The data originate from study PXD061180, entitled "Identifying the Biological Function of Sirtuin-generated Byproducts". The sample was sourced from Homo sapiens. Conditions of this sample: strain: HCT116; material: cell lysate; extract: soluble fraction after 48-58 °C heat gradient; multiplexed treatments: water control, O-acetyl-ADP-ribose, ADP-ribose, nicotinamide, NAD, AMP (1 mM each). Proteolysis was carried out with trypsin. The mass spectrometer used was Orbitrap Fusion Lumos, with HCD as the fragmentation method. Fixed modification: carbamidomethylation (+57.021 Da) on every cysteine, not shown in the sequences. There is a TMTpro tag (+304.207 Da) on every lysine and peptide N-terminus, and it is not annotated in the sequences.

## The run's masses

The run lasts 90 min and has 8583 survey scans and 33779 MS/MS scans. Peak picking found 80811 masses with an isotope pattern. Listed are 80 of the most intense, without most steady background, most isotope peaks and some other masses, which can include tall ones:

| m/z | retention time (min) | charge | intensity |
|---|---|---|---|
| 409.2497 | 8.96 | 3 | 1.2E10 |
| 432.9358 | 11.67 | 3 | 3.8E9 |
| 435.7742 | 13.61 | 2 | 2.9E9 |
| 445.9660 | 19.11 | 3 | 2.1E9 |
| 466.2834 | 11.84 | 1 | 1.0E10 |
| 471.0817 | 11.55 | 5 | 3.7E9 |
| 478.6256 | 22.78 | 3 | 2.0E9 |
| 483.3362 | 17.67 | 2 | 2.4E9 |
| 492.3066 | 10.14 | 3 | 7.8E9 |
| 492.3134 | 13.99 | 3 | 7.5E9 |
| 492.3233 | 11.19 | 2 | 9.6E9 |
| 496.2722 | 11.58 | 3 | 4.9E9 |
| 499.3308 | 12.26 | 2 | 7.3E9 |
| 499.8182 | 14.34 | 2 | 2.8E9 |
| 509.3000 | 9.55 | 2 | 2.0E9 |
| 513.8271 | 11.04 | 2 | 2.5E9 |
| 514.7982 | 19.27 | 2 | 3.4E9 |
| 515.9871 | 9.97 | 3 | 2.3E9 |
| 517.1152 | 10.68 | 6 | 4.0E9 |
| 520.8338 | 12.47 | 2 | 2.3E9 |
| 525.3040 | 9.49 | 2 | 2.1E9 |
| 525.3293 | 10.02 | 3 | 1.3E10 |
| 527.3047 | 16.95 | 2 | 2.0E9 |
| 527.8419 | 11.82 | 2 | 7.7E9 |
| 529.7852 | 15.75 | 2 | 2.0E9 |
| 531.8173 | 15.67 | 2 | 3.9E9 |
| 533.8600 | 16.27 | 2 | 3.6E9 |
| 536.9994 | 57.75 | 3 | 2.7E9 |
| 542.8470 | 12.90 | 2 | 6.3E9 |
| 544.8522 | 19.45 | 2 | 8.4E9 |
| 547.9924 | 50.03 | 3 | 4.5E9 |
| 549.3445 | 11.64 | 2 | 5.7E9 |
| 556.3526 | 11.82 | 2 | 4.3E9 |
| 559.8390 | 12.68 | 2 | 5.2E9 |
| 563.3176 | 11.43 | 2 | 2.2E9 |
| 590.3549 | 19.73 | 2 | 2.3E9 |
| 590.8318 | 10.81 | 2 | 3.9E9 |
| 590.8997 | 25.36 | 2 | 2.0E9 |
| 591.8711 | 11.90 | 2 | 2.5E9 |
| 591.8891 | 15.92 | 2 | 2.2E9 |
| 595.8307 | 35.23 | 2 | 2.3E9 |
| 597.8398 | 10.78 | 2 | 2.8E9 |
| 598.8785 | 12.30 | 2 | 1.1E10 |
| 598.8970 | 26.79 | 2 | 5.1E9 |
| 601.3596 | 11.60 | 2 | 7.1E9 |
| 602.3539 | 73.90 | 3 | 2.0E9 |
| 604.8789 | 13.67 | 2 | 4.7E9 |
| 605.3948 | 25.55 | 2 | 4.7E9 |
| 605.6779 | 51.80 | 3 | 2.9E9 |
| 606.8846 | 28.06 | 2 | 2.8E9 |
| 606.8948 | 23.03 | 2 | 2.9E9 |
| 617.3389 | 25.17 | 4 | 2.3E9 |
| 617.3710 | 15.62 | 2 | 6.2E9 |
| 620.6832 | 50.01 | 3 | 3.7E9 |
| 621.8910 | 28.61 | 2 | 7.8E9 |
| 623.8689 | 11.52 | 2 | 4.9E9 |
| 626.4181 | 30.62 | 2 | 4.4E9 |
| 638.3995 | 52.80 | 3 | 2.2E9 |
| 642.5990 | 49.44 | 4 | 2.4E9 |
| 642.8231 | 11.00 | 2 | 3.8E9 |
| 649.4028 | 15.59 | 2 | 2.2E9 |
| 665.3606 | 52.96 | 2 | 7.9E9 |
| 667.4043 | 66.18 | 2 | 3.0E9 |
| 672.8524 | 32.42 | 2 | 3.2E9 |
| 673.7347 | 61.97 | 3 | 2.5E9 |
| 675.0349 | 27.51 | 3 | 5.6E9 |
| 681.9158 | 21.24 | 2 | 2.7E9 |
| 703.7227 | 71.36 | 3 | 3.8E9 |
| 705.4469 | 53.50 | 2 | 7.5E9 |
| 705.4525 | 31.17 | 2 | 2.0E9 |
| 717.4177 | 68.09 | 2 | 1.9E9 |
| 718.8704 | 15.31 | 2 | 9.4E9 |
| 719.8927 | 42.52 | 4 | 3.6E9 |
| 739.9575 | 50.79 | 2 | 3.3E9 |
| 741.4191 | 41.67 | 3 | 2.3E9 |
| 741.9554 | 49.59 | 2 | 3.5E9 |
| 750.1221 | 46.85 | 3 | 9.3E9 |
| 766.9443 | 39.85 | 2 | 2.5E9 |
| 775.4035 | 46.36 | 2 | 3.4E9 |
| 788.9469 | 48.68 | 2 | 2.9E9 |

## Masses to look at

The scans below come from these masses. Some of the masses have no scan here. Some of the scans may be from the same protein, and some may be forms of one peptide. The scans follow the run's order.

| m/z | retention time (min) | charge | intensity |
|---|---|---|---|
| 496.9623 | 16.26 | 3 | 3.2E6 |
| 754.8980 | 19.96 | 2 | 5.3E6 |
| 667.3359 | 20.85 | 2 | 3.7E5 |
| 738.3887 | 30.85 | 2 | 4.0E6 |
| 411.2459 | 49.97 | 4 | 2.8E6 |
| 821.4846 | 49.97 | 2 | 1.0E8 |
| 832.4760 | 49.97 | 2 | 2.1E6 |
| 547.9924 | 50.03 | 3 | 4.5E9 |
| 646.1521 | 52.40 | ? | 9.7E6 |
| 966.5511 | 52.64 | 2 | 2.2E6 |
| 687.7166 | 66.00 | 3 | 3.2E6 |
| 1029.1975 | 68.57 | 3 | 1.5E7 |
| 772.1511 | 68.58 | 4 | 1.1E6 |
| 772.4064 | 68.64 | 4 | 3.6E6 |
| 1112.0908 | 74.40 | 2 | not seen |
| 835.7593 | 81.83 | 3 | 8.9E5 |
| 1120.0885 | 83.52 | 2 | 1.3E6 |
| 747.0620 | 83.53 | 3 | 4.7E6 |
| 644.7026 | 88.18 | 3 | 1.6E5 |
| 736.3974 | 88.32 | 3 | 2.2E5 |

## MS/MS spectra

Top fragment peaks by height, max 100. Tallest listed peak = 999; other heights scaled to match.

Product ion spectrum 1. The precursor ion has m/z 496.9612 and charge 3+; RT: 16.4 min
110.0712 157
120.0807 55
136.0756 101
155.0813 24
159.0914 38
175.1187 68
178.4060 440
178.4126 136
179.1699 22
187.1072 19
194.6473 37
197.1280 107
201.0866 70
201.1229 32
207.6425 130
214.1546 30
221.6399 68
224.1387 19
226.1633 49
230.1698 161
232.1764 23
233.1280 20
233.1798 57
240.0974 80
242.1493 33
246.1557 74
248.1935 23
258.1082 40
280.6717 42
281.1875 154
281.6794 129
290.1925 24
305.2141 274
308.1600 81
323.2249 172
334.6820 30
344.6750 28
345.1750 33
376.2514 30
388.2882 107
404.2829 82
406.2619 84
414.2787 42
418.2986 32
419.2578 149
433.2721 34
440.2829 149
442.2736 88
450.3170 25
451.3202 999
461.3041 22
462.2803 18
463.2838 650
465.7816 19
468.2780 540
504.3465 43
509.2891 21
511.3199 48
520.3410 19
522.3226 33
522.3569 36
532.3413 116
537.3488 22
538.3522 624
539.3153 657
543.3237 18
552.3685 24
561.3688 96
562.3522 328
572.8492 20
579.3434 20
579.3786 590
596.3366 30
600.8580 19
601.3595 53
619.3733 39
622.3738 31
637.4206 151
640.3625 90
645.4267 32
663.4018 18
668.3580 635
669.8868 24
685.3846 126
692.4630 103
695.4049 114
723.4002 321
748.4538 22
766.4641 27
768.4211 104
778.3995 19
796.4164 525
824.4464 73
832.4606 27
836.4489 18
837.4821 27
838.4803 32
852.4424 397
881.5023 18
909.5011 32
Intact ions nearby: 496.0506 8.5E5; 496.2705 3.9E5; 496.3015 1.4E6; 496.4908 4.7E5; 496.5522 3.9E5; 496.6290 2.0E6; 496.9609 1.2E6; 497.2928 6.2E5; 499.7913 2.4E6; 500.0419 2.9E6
Assignment: YAEQIQK as its M+1 isotope
Conf.: 98%
Protein: BLOC-1-related complex subunit 5 (BORCS5, Q969J3)
Peak identities:
- y1, 451.32
- y1++, 226.16
- y2, 579.38
- y2++, 290.19
- y3, 692.46
- b1, 468.28
- b2, 539.32
- b3, 668.36
- b4, 796.42
- b5, 909.50
- y2-H2O, 561.37
- y2-NH3, 562.35
- y2-NH3++, 281.68
- b4-H2O, 778.40
- a1, 440.28
- a2, 511.32
- a3, 640.36
- a4, 768.42
- a5, 881.50
- internal AE, 201.09
- internal QI-CO, 214.15
- internal EQ-H2O, 240.10
- internal QI, 242.15
- internal EQ, 258.11
- Y immonium, 136.08
- intact tag, 305.21

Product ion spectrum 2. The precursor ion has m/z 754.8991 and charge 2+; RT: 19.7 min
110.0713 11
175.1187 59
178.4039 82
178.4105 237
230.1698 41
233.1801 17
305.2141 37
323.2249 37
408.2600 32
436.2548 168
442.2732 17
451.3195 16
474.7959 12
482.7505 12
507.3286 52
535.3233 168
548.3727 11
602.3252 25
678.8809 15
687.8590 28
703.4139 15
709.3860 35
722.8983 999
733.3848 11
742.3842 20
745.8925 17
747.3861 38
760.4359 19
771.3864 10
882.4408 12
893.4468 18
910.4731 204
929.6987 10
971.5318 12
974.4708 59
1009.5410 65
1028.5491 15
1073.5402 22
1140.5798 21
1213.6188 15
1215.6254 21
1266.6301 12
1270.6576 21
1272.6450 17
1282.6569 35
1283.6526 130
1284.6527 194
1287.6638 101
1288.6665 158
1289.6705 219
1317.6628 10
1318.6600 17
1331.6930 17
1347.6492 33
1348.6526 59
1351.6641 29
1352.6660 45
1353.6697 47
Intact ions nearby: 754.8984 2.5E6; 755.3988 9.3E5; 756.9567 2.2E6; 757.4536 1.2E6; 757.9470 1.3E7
Assignment: MVPAGM(ox)GAGLER
Conf.: 99%
Protein: Heterogeneous nuclear ribonucleoprotein M (HNRNPM, P52272)
Peak identities:
- y1, 175.12
- y6, 602.33
- y10, 974.47
- y11, 1073.54
- b1, 436.25
- b2, 535.32
- b4, 703.41
- b5, 760.44
- y8-CH4SO, 742.38
- y10-CH4SO, 910.47
- y11-CH4SO, 1009.54
- b8-CH4SO, 971.53
- b9-CH4SO, 1028.55
- a1, 408.26
- a2, 507.33
- parent-CH4SO++, 722.90
- parent-H2O++, 745.89
- intact tag, 305.21

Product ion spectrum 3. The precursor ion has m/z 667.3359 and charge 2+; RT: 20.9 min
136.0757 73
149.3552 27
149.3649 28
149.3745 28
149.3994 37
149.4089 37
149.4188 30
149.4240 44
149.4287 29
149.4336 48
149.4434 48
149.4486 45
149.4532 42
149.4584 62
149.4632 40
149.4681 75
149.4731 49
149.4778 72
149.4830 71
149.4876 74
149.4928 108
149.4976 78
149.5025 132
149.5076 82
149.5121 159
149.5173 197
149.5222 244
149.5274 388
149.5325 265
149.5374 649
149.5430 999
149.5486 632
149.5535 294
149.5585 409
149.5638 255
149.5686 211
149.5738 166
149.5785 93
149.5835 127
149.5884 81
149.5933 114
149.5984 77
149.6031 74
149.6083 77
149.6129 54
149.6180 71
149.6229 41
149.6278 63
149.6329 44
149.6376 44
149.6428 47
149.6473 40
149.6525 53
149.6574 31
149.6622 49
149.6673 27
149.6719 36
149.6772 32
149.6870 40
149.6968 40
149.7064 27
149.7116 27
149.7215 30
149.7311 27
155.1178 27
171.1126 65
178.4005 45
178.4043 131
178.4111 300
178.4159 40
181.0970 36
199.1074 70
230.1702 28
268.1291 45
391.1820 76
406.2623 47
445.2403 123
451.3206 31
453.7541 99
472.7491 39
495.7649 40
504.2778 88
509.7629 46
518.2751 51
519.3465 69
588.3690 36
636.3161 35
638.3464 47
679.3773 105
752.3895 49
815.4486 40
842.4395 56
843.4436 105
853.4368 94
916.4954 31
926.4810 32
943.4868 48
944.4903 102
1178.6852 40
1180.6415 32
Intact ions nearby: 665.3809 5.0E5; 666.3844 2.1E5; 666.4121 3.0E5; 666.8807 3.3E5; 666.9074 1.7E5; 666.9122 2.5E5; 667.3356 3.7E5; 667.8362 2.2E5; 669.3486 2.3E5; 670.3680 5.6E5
Assignment: TICYTPTSS
Conf.: 30%
Protein: Protein phosphatase Slingshot homolog 1 (SSH1, Q8WYL5), if the peptide is right
Peak identities:
- y4, 391.18
- b1, 406.26
- b2, 519.35
- b3, 679.38
- b4, 842.44
- b5, 943.49
- Y immonium, 136.08

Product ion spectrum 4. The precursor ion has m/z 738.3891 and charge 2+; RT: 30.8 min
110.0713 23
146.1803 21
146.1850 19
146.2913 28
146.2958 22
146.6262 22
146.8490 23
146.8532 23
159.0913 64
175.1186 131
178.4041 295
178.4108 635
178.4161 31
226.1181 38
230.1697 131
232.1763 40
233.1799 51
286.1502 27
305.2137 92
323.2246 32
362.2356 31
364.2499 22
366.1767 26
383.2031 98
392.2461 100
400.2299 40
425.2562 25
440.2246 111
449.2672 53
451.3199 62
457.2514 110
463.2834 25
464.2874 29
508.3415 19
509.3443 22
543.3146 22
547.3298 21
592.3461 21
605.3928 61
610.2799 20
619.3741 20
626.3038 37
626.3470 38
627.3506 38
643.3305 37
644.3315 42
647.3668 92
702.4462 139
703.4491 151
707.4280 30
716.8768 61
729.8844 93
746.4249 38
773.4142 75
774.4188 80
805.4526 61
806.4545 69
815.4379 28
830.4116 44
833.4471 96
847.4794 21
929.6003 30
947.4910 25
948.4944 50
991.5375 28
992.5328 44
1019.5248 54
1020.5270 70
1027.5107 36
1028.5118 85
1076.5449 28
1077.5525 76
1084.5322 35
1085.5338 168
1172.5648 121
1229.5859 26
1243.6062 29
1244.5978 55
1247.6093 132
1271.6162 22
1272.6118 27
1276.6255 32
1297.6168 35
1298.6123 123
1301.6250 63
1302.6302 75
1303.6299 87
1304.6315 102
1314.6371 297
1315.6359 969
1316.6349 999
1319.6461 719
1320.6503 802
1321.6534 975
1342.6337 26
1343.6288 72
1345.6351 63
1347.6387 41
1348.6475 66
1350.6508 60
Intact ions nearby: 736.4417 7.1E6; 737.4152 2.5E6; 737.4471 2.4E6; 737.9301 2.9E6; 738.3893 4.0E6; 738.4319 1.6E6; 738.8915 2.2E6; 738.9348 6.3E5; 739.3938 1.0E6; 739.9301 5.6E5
Assignment: SGPTWWGPQR
Conf.: 90%
Protein: NAD(P)H-hydrate epimerase (NAXE, Q8NCW5)
Peak identities:
- y1, 175.12
- y3, 400.23
- y4, 457.25
- y5, 643.33
- y8, 1027.51
- y9, 1084.53
- b1, 392.25
- b2, 449.27
- b4, 647.37
- b5, 833.45
- b6, 1019.52
- b7, 1076.54
- y2-NH3, 286.15
- y3-NH3, 383.20
- y4-NH3, 440.22
- y5-NH3, 626.30
- b5-H2O, 815.44
- a1, 364.25
- a4, 619.37
- a5, 805.45
- a6, 991.54
- W immonium, 159.09
- intact tag, 305.21

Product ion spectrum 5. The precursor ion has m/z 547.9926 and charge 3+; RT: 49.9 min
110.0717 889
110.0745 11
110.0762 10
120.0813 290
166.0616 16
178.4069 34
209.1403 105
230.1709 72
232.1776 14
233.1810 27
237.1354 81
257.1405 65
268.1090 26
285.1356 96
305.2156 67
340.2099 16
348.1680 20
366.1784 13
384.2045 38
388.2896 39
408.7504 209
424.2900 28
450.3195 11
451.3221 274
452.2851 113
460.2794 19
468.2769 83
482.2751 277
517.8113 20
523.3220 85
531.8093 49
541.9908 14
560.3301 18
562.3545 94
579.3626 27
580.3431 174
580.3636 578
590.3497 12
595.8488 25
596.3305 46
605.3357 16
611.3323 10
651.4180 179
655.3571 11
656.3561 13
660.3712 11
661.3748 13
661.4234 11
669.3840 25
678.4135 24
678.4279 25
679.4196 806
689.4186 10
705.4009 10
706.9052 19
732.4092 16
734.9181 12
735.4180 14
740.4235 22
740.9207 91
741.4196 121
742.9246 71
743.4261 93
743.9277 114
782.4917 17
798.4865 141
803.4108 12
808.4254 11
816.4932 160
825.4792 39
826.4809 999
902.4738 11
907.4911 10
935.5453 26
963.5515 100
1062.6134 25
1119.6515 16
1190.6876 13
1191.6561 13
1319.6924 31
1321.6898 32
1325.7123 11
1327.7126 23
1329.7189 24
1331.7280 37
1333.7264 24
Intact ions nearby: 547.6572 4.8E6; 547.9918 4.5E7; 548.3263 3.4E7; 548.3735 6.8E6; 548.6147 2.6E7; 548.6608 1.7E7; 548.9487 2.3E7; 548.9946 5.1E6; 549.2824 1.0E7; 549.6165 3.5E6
Assignment: FAGVFHVEK
Conf.: 99%
Protein: CD44 antigen (CD44, P16070)
Peak identities:
- y1, 451.32
- y2, 580.36
- y4, 816.49
- y4++, 408.75
- y7, 1119.65
- y7++, 560.33
- y8, 1190.69
- y8++, 595.85
- b1, 452.29
- b2, 523.32
- b3, 580.34
- b4, 679.42
- b5, 826.48
- b6++, 482.28
- b7, 1062.61
- b7++, 531.81
- b8, 1191.66
- b8++, 596.33
- y2-H2O, 562.35
- y3-H2O, 661.42
- y4-H2O, 798.49
- a1, 424.29
- a4, 651.42
- parent-H2O+++, 541.99
- internal HV-CO, 209.14
- internal HV, 237.14
- internal FH-CO, 257.14
- internal FH, 285.14
- internal HVE-H2O, 348.17
- internal HVE, 366.18
- internal VFH, 384.20
- H immonium, 110.07
- F immonium, 120.08
- intact tag, 305.22

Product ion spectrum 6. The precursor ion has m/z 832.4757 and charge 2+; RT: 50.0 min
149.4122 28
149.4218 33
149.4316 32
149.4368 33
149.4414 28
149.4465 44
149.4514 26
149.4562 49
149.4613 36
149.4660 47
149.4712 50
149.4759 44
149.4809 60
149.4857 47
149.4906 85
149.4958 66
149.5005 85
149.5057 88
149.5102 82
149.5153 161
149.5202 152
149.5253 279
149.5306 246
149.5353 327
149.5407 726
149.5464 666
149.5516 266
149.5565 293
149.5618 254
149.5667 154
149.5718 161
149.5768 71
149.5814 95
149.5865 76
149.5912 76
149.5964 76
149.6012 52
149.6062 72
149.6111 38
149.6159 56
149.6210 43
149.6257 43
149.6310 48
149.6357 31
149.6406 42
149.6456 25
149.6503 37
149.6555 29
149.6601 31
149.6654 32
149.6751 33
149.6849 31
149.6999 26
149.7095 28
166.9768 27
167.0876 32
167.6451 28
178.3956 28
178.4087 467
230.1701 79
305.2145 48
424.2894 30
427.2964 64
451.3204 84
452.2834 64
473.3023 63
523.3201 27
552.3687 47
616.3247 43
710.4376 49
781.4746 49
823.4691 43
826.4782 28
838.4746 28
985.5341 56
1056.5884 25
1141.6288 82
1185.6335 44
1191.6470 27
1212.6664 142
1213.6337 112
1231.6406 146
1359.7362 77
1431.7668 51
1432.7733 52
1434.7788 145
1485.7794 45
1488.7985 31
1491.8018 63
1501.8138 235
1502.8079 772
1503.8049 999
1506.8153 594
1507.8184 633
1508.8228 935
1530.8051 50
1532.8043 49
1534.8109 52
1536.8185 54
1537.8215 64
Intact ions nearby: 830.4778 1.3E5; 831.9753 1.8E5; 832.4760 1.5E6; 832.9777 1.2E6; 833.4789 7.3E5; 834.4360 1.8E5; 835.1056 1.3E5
Assignment: FAGVFHVEK with a sodium ion in place of a proton (+21.982 Da) (unlocalised)
Conf.: 30%
Protein: CD44 antigen (CD44, P16070), if the peptide is right
Peak identities:
- y1, 451.32
- y4, 838.47
- y5, 985.53
- y7, 1141.63
- y8, 1212.67
- b1, 452.28
- b2, 523.32
- b5, 826.48
- b8, 1213.63
- a1, 424.29
- a8, 1185.63
- parent-H2O++, 823.47
- intact tag, 305.21

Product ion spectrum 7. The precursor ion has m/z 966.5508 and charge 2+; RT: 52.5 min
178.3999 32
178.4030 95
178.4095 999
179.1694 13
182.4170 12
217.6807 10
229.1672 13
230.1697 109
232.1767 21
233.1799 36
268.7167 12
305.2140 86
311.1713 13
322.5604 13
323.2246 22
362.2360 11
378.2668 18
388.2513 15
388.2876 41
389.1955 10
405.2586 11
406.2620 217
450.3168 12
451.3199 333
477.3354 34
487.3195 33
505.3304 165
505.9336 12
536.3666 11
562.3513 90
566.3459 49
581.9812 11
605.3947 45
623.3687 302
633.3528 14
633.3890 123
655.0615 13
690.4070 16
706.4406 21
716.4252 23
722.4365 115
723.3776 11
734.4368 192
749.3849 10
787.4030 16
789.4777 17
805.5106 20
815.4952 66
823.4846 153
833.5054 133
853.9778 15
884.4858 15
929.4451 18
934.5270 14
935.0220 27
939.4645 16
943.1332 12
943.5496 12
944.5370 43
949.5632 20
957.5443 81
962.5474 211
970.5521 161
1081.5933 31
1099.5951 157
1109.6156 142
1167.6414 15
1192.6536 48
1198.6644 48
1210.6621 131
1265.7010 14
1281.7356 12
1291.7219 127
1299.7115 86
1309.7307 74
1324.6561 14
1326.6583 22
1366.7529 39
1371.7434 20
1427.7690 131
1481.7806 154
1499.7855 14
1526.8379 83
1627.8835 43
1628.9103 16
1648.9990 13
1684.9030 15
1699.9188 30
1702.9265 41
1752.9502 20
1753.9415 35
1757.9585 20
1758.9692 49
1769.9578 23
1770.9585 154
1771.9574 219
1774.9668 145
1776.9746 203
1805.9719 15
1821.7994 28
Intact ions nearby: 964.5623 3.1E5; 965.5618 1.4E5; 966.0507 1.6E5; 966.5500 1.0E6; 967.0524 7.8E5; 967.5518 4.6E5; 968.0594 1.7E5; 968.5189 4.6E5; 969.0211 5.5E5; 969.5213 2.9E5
Assignment: TVGATVEFTVGDK
Conf.: 99%
Protein: Protein unc-119 homolog B (UNC119B, A6NIH7)
Peak identities:
- y1, 451.32
- y2, 566.35
- y3, 623.37
- y4, 722.44
- y5, 823.48
- y6, 970.55
- y7, 1099.60
- y8, 1198.66
- y9, 1299.71
- y11, 1427.77
- y12, 1526.84
- b1, 406.26
- b2, 505.33
- b3, 562.35
- b4, 633.39
- b5, 734.44
- b6, 833.51
- b7, 962.55
- b8, 1109.62
- b9, 1210.66
- b10, 1309.73
- b11, 1366.75
- b12, 1481.78
- y7-H2O, 1081.59
- b2-H2O, 487.32
- b5-H2O, 716.43
- b6-H2O, 815.50
- b7-H2O, 944.54
- b9-H2O, 1192.65
- b10-H2O, 1291.72
- a1, 378.27
- a2, 477.34
- a4, 605.39
- a5, 706.44
- a6, 805.51
- a10, 1281.74
- parent-H2O++, 957.54
- intact tag, 305.21

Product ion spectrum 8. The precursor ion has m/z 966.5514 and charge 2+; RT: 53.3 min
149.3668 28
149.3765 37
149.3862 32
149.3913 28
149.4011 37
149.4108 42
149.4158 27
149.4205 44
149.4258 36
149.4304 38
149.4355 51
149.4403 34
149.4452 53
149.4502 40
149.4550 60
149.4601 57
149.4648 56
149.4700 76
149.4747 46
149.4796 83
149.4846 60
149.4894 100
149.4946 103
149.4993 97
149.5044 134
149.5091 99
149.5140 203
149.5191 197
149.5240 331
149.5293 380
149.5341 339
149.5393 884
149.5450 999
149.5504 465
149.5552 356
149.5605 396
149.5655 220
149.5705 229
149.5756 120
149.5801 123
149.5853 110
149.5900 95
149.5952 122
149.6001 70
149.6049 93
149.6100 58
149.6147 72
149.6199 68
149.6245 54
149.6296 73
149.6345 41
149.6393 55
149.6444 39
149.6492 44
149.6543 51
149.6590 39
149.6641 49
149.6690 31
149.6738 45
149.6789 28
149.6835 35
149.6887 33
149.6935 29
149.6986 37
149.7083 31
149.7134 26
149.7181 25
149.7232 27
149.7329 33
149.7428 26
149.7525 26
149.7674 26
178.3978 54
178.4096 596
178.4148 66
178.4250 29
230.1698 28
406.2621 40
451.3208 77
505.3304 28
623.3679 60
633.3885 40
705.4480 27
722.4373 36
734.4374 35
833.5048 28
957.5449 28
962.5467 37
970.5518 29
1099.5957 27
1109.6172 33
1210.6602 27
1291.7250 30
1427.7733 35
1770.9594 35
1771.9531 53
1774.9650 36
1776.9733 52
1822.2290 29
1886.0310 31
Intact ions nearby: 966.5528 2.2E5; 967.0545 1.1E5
The same precursor as scan 7. Recurring here: that scan's b8, b9, y1, y3, y4, y6, y7 and y11.
Assignment: TVGATVEFTVGDK
Conf.: 90%
Protein: Protein unc-119 homolog B (UNC119B, A6NIH7)
Peak identities:
- y1, 451.32
- y3, 623.37
- y4, 722.44
- y6, 970.55
- y7, 1099.60
- y11, 1427.77
- b1, 406.26
- b2, 505.33
- b4, 633.39
- b5, 734.44
- b6, 833.50
- b7, 962.55
- b8, 1109.62
- b9, 1210.66
- b10-H2O, 1291.73
- parent-H2O++, 957.54

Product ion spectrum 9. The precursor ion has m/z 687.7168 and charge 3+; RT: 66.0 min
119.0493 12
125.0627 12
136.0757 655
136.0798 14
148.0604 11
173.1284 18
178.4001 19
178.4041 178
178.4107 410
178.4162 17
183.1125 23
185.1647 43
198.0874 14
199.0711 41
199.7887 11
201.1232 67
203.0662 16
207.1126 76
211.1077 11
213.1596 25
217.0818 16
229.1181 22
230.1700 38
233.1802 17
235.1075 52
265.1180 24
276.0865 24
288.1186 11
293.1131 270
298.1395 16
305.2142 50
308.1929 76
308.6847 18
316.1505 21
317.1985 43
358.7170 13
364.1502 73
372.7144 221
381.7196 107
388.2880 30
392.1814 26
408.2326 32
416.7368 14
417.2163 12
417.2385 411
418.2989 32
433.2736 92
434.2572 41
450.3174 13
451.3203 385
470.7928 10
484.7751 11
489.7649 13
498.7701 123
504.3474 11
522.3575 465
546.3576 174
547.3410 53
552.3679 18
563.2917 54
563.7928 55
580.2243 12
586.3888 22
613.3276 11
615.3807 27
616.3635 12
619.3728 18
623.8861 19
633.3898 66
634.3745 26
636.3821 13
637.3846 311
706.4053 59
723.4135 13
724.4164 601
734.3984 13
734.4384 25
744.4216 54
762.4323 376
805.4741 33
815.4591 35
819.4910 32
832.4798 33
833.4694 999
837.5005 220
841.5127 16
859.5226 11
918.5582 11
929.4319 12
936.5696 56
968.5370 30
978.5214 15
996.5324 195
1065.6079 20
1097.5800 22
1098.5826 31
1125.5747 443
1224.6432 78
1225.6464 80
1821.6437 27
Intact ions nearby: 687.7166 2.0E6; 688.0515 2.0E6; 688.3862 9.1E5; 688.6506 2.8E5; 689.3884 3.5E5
Assignment: QLSEYEGILDASK
Conf.: 60%
Next best: QLSEYEGILDSAK (40%)
Protein: Protein phosphatase Slingshot homolog 1 (SSH1, Q8WYL5), if the peptide is right
Peak identities under the best match:
- y1, 451.32
- y4, 724.42
- y5, 837.50
- b1, 433.27
- b2, 546.36
- b3, 633.39
- b4, 762.43
- b8, 1224.64
- y4-H2O, 706.41
- y5-H2O, 819.49
- b3-H2O, 615.38
- b3-NH3, 616.36
- b4-H2O, 744.42
- a4, 734.44
- Y immonium, 136.08
- intact tag, 305.21
- b8 isotope, 1225.65
Further peaks fit a co-eluting peptide: QISQAYEVLSDAK, charge 3, m/z 687.39; its peaks: y2 522.36, y3 637.38, b5 832.48, y6 936.57, y7 1065.61

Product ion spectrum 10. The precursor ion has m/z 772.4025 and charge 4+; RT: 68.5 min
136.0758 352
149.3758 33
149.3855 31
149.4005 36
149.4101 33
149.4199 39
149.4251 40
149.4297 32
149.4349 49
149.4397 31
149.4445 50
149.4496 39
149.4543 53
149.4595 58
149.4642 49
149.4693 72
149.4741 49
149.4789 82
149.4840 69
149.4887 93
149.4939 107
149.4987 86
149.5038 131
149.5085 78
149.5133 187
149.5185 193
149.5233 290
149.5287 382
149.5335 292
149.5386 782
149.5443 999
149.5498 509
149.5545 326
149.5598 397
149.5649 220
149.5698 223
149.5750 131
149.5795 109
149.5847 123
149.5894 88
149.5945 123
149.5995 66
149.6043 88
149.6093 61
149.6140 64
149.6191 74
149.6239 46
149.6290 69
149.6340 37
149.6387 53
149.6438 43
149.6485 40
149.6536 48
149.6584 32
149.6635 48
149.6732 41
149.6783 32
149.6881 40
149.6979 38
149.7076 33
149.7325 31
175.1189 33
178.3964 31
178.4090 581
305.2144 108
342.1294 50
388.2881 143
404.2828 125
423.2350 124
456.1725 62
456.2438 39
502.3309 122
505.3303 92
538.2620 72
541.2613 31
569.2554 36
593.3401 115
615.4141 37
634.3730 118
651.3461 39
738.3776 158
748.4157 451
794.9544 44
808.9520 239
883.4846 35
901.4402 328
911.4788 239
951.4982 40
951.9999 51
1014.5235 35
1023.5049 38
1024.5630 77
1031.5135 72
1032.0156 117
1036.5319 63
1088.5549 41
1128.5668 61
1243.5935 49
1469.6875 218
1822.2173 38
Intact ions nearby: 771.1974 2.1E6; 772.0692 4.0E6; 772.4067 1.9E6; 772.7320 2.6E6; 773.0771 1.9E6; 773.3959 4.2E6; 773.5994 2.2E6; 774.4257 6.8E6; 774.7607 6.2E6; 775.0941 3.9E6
Assignment: VTENYLCKPEDNIYSIDFTR as its M+1 isotope
Conf.: 99%
Protein: Protein unc-119 homolog B (UNC119B, A6NIH7)
Peak identities:
- y1, 175.12
- y3, 423.24
- y4, 538.26
- y5, 651.35
- y6, 738.38
- y7, 901.44
- y8, 1014.52
- y9, 1128.57
- y10, 1243.59
- y12, 1469.69
- y13++, 951.50
- y14++, 1031.51
- b1, 404.28
- b2, 505.33
- b3, 634.37
- b4, 748.42
- b5, 911.48
- b6, 1024.56
- b8++, 808.95
- b12++, 1036.53
- a5, 883.48
- internal PED, 342.13
- internal PEDN, 456.17
- internal PEDNI, 569.26
- Y immonium, 136.08
- intact tag, 305.21
- y13++ isotope, 952.00
- y14++ isotope, 1032.02

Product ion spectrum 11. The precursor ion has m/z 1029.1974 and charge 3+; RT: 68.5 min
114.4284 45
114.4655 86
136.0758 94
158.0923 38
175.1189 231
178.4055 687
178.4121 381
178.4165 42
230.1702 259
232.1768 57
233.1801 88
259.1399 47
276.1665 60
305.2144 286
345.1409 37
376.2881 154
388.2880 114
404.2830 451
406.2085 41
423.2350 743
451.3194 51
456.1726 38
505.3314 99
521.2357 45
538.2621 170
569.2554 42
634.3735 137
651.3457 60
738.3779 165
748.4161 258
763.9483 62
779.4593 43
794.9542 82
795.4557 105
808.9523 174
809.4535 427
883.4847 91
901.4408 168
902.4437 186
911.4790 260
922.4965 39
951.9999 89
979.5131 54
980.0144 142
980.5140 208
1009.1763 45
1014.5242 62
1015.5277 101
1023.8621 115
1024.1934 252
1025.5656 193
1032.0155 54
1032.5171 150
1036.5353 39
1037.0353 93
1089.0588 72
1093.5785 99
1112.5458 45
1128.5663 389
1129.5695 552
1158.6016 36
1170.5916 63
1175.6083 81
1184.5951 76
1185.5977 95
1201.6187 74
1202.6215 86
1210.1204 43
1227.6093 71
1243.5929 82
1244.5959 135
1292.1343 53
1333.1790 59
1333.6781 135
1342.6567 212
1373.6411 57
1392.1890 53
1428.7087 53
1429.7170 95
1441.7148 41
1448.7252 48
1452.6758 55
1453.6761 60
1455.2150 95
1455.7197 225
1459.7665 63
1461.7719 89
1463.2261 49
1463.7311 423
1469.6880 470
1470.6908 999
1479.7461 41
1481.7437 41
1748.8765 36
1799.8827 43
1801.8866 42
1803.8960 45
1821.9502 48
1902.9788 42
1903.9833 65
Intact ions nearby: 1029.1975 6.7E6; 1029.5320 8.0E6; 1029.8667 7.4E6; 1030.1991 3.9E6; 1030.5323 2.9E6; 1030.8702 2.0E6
Assignment: VTENYLCKPEDNIYSIDFTR
Conf.: 99%
Protein: Protein unc-119 homolog B (UNC119B, A6NIH7)
Peak identities:
- y1, 175.12
- y2, 276.17
- y3, 423.24
- y4, 538.26
- y5, 651.35
- y6, 738.38
- y7, 901.44
- y8, 1014.52
- y9, 1128.57
- y10, 1243.59
- y12, 1469.69
- b1, 404.28
- b2, 505.33
- b3, 634.37
- b4, 748.42
- b5, 911.48
- b7, 1184.60
- b8++, 808.95
- b11++, 979.51
- b12++, 1036.54
- y1-NH3, 158.09
- y2-NH3, 259.14
- y3-NH3, 406.21
- y4-NH3, 521.24
- y12-NH3, 1452.68
- a1, 376.29
- a5, 883.48
- internal TEN, 345.14
- internal PEDN, 456.17
- internal PEDNI, 569.26
- Y immonium, 136.08
- intact tag, 305.21
- y7 isotope, 902.44
- b12++ isotope, 1037.04
- b7 isotope, 1185.60
- y12-NH3 isotope, 1453.68

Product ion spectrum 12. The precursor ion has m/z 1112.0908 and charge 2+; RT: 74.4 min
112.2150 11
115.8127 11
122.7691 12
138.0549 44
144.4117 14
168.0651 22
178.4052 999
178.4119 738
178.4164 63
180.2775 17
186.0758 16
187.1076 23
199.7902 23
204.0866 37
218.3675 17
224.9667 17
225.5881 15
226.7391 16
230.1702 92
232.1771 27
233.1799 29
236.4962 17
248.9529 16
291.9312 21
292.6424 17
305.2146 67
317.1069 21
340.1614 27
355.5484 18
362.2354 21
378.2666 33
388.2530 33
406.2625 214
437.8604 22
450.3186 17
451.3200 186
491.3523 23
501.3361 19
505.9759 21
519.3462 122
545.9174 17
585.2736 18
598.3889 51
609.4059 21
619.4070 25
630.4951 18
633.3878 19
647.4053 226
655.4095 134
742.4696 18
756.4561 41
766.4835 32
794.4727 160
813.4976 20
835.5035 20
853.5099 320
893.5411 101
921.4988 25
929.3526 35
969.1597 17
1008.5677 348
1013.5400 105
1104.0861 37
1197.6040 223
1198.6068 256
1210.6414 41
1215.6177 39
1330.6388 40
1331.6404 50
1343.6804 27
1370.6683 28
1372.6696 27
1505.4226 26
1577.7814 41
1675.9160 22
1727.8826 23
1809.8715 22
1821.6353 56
Assignment: TIQFVDW(ox)CPTGFK
Conf.: 90%
Protein: Tubulin alpha-1A chain (TUBA1A, Q71U36) (or a close relative)
Peak identities:
- y1, 451.32
- y2, 598.39
- y3, 655.41
- y4, 756.46
- y5, 853.51
- y6, 1013.54
- y7, 1215.62
- y8, 1330.64
- b1, 406.26
- b2, 519.35
- b3, 647.41
- b4, 794.47
- b5, 893.54
- b6, 1008.57
- b7, 1210.64
- b8, 1370.67
- y5-H2O, 835.50
- y7-H2O, 1197.60
- b2-H2O, 501.34
- a1, 378.27
- a2, 491.35
- a3, 619.41
- a4, 766.48
- intact tag, 305.21
- y7-H2O isotope, 1198.61
- y8 isotope, 1331.64

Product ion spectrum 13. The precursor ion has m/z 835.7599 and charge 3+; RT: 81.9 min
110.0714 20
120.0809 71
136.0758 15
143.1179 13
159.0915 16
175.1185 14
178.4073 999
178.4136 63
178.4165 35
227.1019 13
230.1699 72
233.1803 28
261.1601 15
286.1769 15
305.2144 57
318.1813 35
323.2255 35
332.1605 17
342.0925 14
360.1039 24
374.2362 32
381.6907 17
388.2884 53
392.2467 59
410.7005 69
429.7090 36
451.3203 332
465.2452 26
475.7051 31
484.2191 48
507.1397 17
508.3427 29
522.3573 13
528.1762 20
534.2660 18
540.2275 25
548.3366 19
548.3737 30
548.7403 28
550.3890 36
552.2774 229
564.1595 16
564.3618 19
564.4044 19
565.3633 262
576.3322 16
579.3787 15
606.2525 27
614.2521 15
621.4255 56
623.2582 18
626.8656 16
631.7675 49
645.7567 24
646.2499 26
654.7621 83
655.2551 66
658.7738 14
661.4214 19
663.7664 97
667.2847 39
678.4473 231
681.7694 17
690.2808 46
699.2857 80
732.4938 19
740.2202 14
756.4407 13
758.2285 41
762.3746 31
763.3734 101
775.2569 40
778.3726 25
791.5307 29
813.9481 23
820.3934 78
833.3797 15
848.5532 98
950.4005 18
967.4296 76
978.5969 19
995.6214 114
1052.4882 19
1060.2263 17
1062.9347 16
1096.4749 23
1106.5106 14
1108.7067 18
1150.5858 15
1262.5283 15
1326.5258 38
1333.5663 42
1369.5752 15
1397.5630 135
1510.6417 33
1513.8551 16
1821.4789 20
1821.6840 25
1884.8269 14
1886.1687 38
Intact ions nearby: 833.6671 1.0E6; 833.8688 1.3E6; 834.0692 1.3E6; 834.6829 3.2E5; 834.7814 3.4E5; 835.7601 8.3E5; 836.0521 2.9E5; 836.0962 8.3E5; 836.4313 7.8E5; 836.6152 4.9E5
Assignment: SCPNGM(ox)EDDAIFGILNK
Conf.: 99%
Protein: Protein phosphatase Slingshot homolog 1 (SSH1, Q8WYL5)
Peak identities:
- y1, 451.32
- y2, 565.36
- y3, 678.45
- y4, 791.53
- y5, 848.55
- y6, 995.62
- y7, 1108.71
- b1, 392.25
- b2, 552.28
- b4, 763.37
- b5, 820.39
- b6, 967.43
- b7, 1096.47
- b9, 1326.53
- b10, 1397.56
- b11, 1510.64
- y2-NH3, 548.34
- y3-NH3, 661.42
- y6-NH3, 978.60
- b2-H2O, 534.27
- b6-NH3, 950.40
- b9-CH4SO, 1262.53
- b10-CH4SO, 1333.57
- a10, 1369.58
- internal IFG, 318.18
- internal EDD-H2O, 342.09
- internal EDD, 360.10
- internal M(ox)EDD, 507.14
- F immonium, 120.08
- intact tag, 305.21

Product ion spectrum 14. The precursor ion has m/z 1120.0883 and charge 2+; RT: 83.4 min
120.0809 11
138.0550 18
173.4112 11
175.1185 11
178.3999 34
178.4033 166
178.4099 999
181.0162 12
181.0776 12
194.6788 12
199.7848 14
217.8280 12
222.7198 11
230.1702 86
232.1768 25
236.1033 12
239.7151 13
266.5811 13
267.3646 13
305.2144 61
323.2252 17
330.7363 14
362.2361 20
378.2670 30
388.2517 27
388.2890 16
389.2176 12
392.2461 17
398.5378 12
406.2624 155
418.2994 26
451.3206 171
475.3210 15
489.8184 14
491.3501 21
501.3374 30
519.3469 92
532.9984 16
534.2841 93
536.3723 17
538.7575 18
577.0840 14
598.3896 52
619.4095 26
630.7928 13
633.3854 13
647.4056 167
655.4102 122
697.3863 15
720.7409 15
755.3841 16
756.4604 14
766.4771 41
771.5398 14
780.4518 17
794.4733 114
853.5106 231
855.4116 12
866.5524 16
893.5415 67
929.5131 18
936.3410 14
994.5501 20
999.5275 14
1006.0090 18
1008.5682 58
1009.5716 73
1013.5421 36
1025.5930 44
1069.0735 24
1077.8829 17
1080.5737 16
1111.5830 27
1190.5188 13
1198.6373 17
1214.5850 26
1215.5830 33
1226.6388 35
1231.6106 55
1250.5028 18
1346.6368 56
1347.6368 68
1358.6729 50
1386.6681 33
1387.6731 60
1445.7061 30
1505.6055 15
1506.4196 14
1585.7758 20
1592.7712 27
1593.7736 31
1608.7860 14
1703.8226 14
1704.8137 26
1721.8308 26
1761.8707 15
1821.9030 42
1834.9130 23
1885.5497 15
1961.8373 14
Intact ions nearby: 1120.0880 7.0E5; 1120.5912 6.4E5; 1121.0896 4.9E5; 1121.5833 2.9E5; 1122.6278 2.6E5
Against scan 12, this peptide measures about 15.99 Da heavier. The peaks in common include scan 12's b5, b6, y1, y2, y3, y4, y5 and y6. Moved by the same mass: scan 12's b7 to 1226.64, b8 to 1386.67, y7 to 1231.61, y8 to 1346.64.
Assignment: TIQFVDW(diox)CPTGFK
Conf.: 90%
Protein: Tubulin alpha-1A chain (TUBA1A, Q71U36) (or a close relative)
Peak identities:
- y1, 451.32
- y2, 598.39
- y3, 655.41
- y4, 756.46
- y5, 853.51
- y6, 1013.54
- y7, 1231.61
- y8, 1346.64
- y9, 1445.71
- y10, 1592.77
- b1, 406.26
- b2, 519.35
- b3, 647.41
- b4, 794.47
- b5, 893.54
- b6, 1008.57
- b7, 1226.64
- b8, 1386.67
- y7-NH3, 1214.59
- b2-H2O, 501.34
- a1, 378.27
- a2, 491.35
- a3, 619.41
- a4, 766.48
- a7, 1198.64
- a8, 1358.67
- parent-NH3++, 1111.58
- internal IQF, 389.22
- F immonium, 120.08
- intact tag, 305.21
- b6 isotope, 1009.57
- y7-NH3 isotope, 1215.58
- y8 isotope, 1347.64
- y10 isotope, 1593.77

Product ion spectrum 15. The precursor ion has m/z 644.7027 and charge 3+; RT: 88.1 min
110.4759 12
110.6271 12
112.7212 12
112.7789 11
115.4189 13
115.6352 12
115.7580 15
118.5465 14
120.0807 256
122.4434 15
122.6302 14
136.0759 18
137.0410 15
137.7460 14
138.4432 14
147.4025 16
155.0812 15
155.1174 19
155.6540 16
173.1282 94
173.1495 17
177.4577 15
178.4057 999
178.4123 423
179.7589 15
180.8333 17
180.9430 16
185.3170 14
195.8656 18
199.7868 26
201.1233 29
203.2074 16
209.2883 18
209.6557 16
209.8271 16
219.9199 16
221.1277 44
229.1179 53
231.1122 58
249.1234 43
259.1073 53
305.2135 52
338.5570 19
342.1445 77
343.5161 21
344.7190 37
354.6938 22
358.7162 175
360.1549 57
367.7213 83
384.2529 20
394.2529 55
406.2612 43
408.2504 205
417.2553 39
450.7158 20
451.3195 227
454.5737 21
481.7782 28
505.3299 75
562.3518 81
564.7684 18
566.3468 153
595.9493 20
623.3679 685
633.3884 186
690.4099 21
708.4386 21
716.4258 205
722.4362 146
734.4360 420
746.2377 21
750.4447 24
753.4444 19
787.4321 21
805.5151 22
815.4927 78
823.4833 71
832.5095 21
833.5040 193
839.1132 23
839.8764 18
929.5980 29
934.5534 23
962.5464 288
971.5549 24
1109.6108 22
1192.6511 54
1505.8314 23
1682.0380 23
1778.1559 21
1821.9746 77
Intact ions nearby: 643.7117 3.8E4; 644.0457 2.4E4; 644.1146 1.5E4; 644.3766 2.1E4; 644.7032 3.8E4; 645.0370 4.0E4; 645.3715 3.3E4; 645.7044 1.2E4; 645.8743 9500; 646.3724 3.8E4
The same neutral mass as scan 7, at another charge, but 36 min later. Recurring here: scan 7's b6, b7, b8, y1, y2, y3, y4 and y5.
Assignment: TVGATVEFTVGDK
Conf.: 99%
Protein: Protein unc-119 homolog B (UNC119B, A6NIH7)
Peak identities:
- y1, 451.32
- y2, 566.35
- y3, 623.37
- y4, 722.44
- y5, 823.48
- b1, 406.26
- b2, 505.33
- b3, 562.35
- b4, 633.39
- b5, 734.44
- b6, 833.50
- b7, 962.55
- b8, 1109.61
- b5-H2O, 716.43
- b6-H2O, 815.49
- b9-H2O, 1192.65
- a6, 805.52
- a7, 934.55
- internal TV-CO, 173.13
- internal TV, 201.12
- internal FT-CO, 221.13
- internal VE, 229.12
- internal FT-H2O, 231.11
- internal FT, 249.12
- F immonium, 120.08
- intact tag, 305.21

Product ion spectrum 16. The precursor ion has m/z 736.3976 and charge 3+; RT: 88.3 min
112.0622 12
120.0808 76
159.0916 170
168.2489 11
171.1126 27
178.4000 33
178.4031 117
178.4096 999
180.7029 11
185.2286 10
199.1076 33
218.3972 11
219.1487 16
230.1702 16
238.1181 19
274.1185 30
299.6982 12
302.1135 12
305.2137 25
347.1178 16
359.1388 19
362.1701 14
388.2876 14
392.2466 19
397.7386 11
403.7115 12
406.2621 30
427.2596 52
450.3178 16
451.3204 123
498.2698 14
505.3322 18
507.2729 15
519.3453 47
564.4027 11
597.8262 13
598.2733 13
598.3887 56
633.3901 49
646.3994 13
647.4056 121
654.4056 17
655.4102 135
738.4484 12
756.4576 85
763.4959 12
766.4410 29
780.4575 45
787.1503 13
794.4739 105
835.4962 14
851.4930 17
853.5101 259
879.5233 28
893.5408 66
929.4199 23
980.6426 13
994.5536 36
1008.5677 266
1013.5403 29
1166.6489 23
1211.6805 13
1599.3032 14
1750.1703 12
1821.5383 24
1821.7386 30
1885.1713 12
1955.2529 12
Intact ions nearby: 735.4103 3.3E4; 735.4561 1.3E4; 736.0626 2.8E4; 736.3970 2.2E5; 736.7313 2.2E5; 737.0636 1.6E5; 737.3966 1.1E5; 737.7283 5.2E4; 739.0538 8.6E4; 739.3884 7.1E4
Relative to scan 12, this peptide measures about 16.00 Da lighter. Recurring here: scan 12's b5, b6, y1, y2, y3, y4, y5 and y6.
Assignment: TIQFVDWCPTGFK
Conf.: 99%
Protein: Tubulin alpha-1A chain (TUBA1A, Q71U36) (or a close relative)
Peak identities:
- y1, 451.32
- y2, 598.39
- y2++, 299.70
- y3, 655.41
- y4, 756.46
- y5, 853.51
- y5++, 427.26
- y6, 1013.54
- y6++, 507.27
- b1, 406.26
- b2, 519.35
- b3, 647.41
- b4, 794.47
- b5, 893.54
- b6, 1008.57
- y4-H2O, 738.45
- y5-H2O, 835.50
- y6-H2O++, 498.27
- internal PT-CO, 171.11
- internal PT, 199.11
- internal DW-CO, 274.12
- internal DW, 302.11
- internal WC, 347.12
- internal CPT, 359.14
- internal FVD, 362.17
- F immonium, 120.08
- W immonium, 159.09
- intact tag, 305.21

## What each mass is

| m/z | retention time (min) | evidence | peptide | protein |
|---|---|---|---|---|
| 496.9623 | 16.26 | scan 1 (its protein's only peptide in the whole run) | YAEQIQK as its M+1 isotope | BORCS5 (rests on one peptide) |
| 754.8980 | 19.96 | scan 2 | MVPAGM(ox)GAGLER | HNRNPM |
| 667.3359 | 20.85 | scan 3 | TICYTPTSS (only a guess) | SSH1, if the peptide is right |
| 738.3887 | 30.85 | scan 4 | SGPTWWGPQR | NAXE |
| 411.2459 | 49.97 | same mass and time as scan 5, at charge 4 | FAGVFHVEK | CD44 |
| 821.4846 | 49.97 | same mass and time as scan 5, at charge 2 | FAGVFHVEK | CD44 |
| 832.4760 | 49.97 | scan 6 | FAGVFHVEK, carrying a sodium ion in place of a proton (+21.982 Da) at an undetermined site (only a guess) | CD44, if the peptide is right |
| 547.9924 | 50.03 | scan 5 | FAGVFHVEK | CD44 |
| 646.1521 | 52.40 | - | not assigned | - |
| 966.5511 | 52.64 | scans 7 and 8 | TVGATVEFTVGDK | UNC119B |
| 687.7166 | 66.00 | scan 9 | QLSEYEGILDASK (uncertain) | SSH1, if the peptide is right |
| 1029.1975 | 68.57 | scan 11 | VTENYLCKPEDNIYSIDFTR | UNC119B |
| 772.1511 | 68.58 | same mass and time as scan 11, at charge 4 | VTENYLCKPEDNIYSIDFTR | UNC119B |
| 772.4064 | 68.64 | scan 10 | VTENYLCKPEDNIYSIDFTR as its M+1 isotope | UNC119B |
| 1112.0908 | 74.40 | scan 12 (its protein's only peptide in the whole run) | TIQFVDW(ox)CPTGFK | TUBA1A (or a close relative) (rests on one peptide) |
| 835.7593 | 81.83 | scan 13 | SCPNGM(ox)EDDAIFGILNK | SSH1 |
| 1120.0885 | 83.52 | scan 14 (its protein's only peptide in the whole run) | TIQFVDW(diox)CPTGFK | TUBA1A (or a close relative) (rests on one peptide) |
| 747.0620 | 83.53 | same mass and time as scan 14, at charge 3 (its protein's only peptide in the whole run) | TIQFVDW(diox)CPTGFK | TUBA1A (or a close relative) (rests on one peptide) |
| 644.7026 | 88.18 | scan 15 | TVGATVEFTVGDK | UNC119B |
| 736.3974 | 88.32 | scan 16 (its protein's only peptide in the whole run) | TIQFVDWCPTGFK | TUBA1A (or a close relative) (rests on one peptide) |

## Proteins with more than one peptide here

- Scans 7, 8, 10, 11 and 15: 2 peptides of Protein unc-119 homolog B (UNC119B, A6NIH7). These scans cover residues 79-98 and 153-165 of its 251 residues.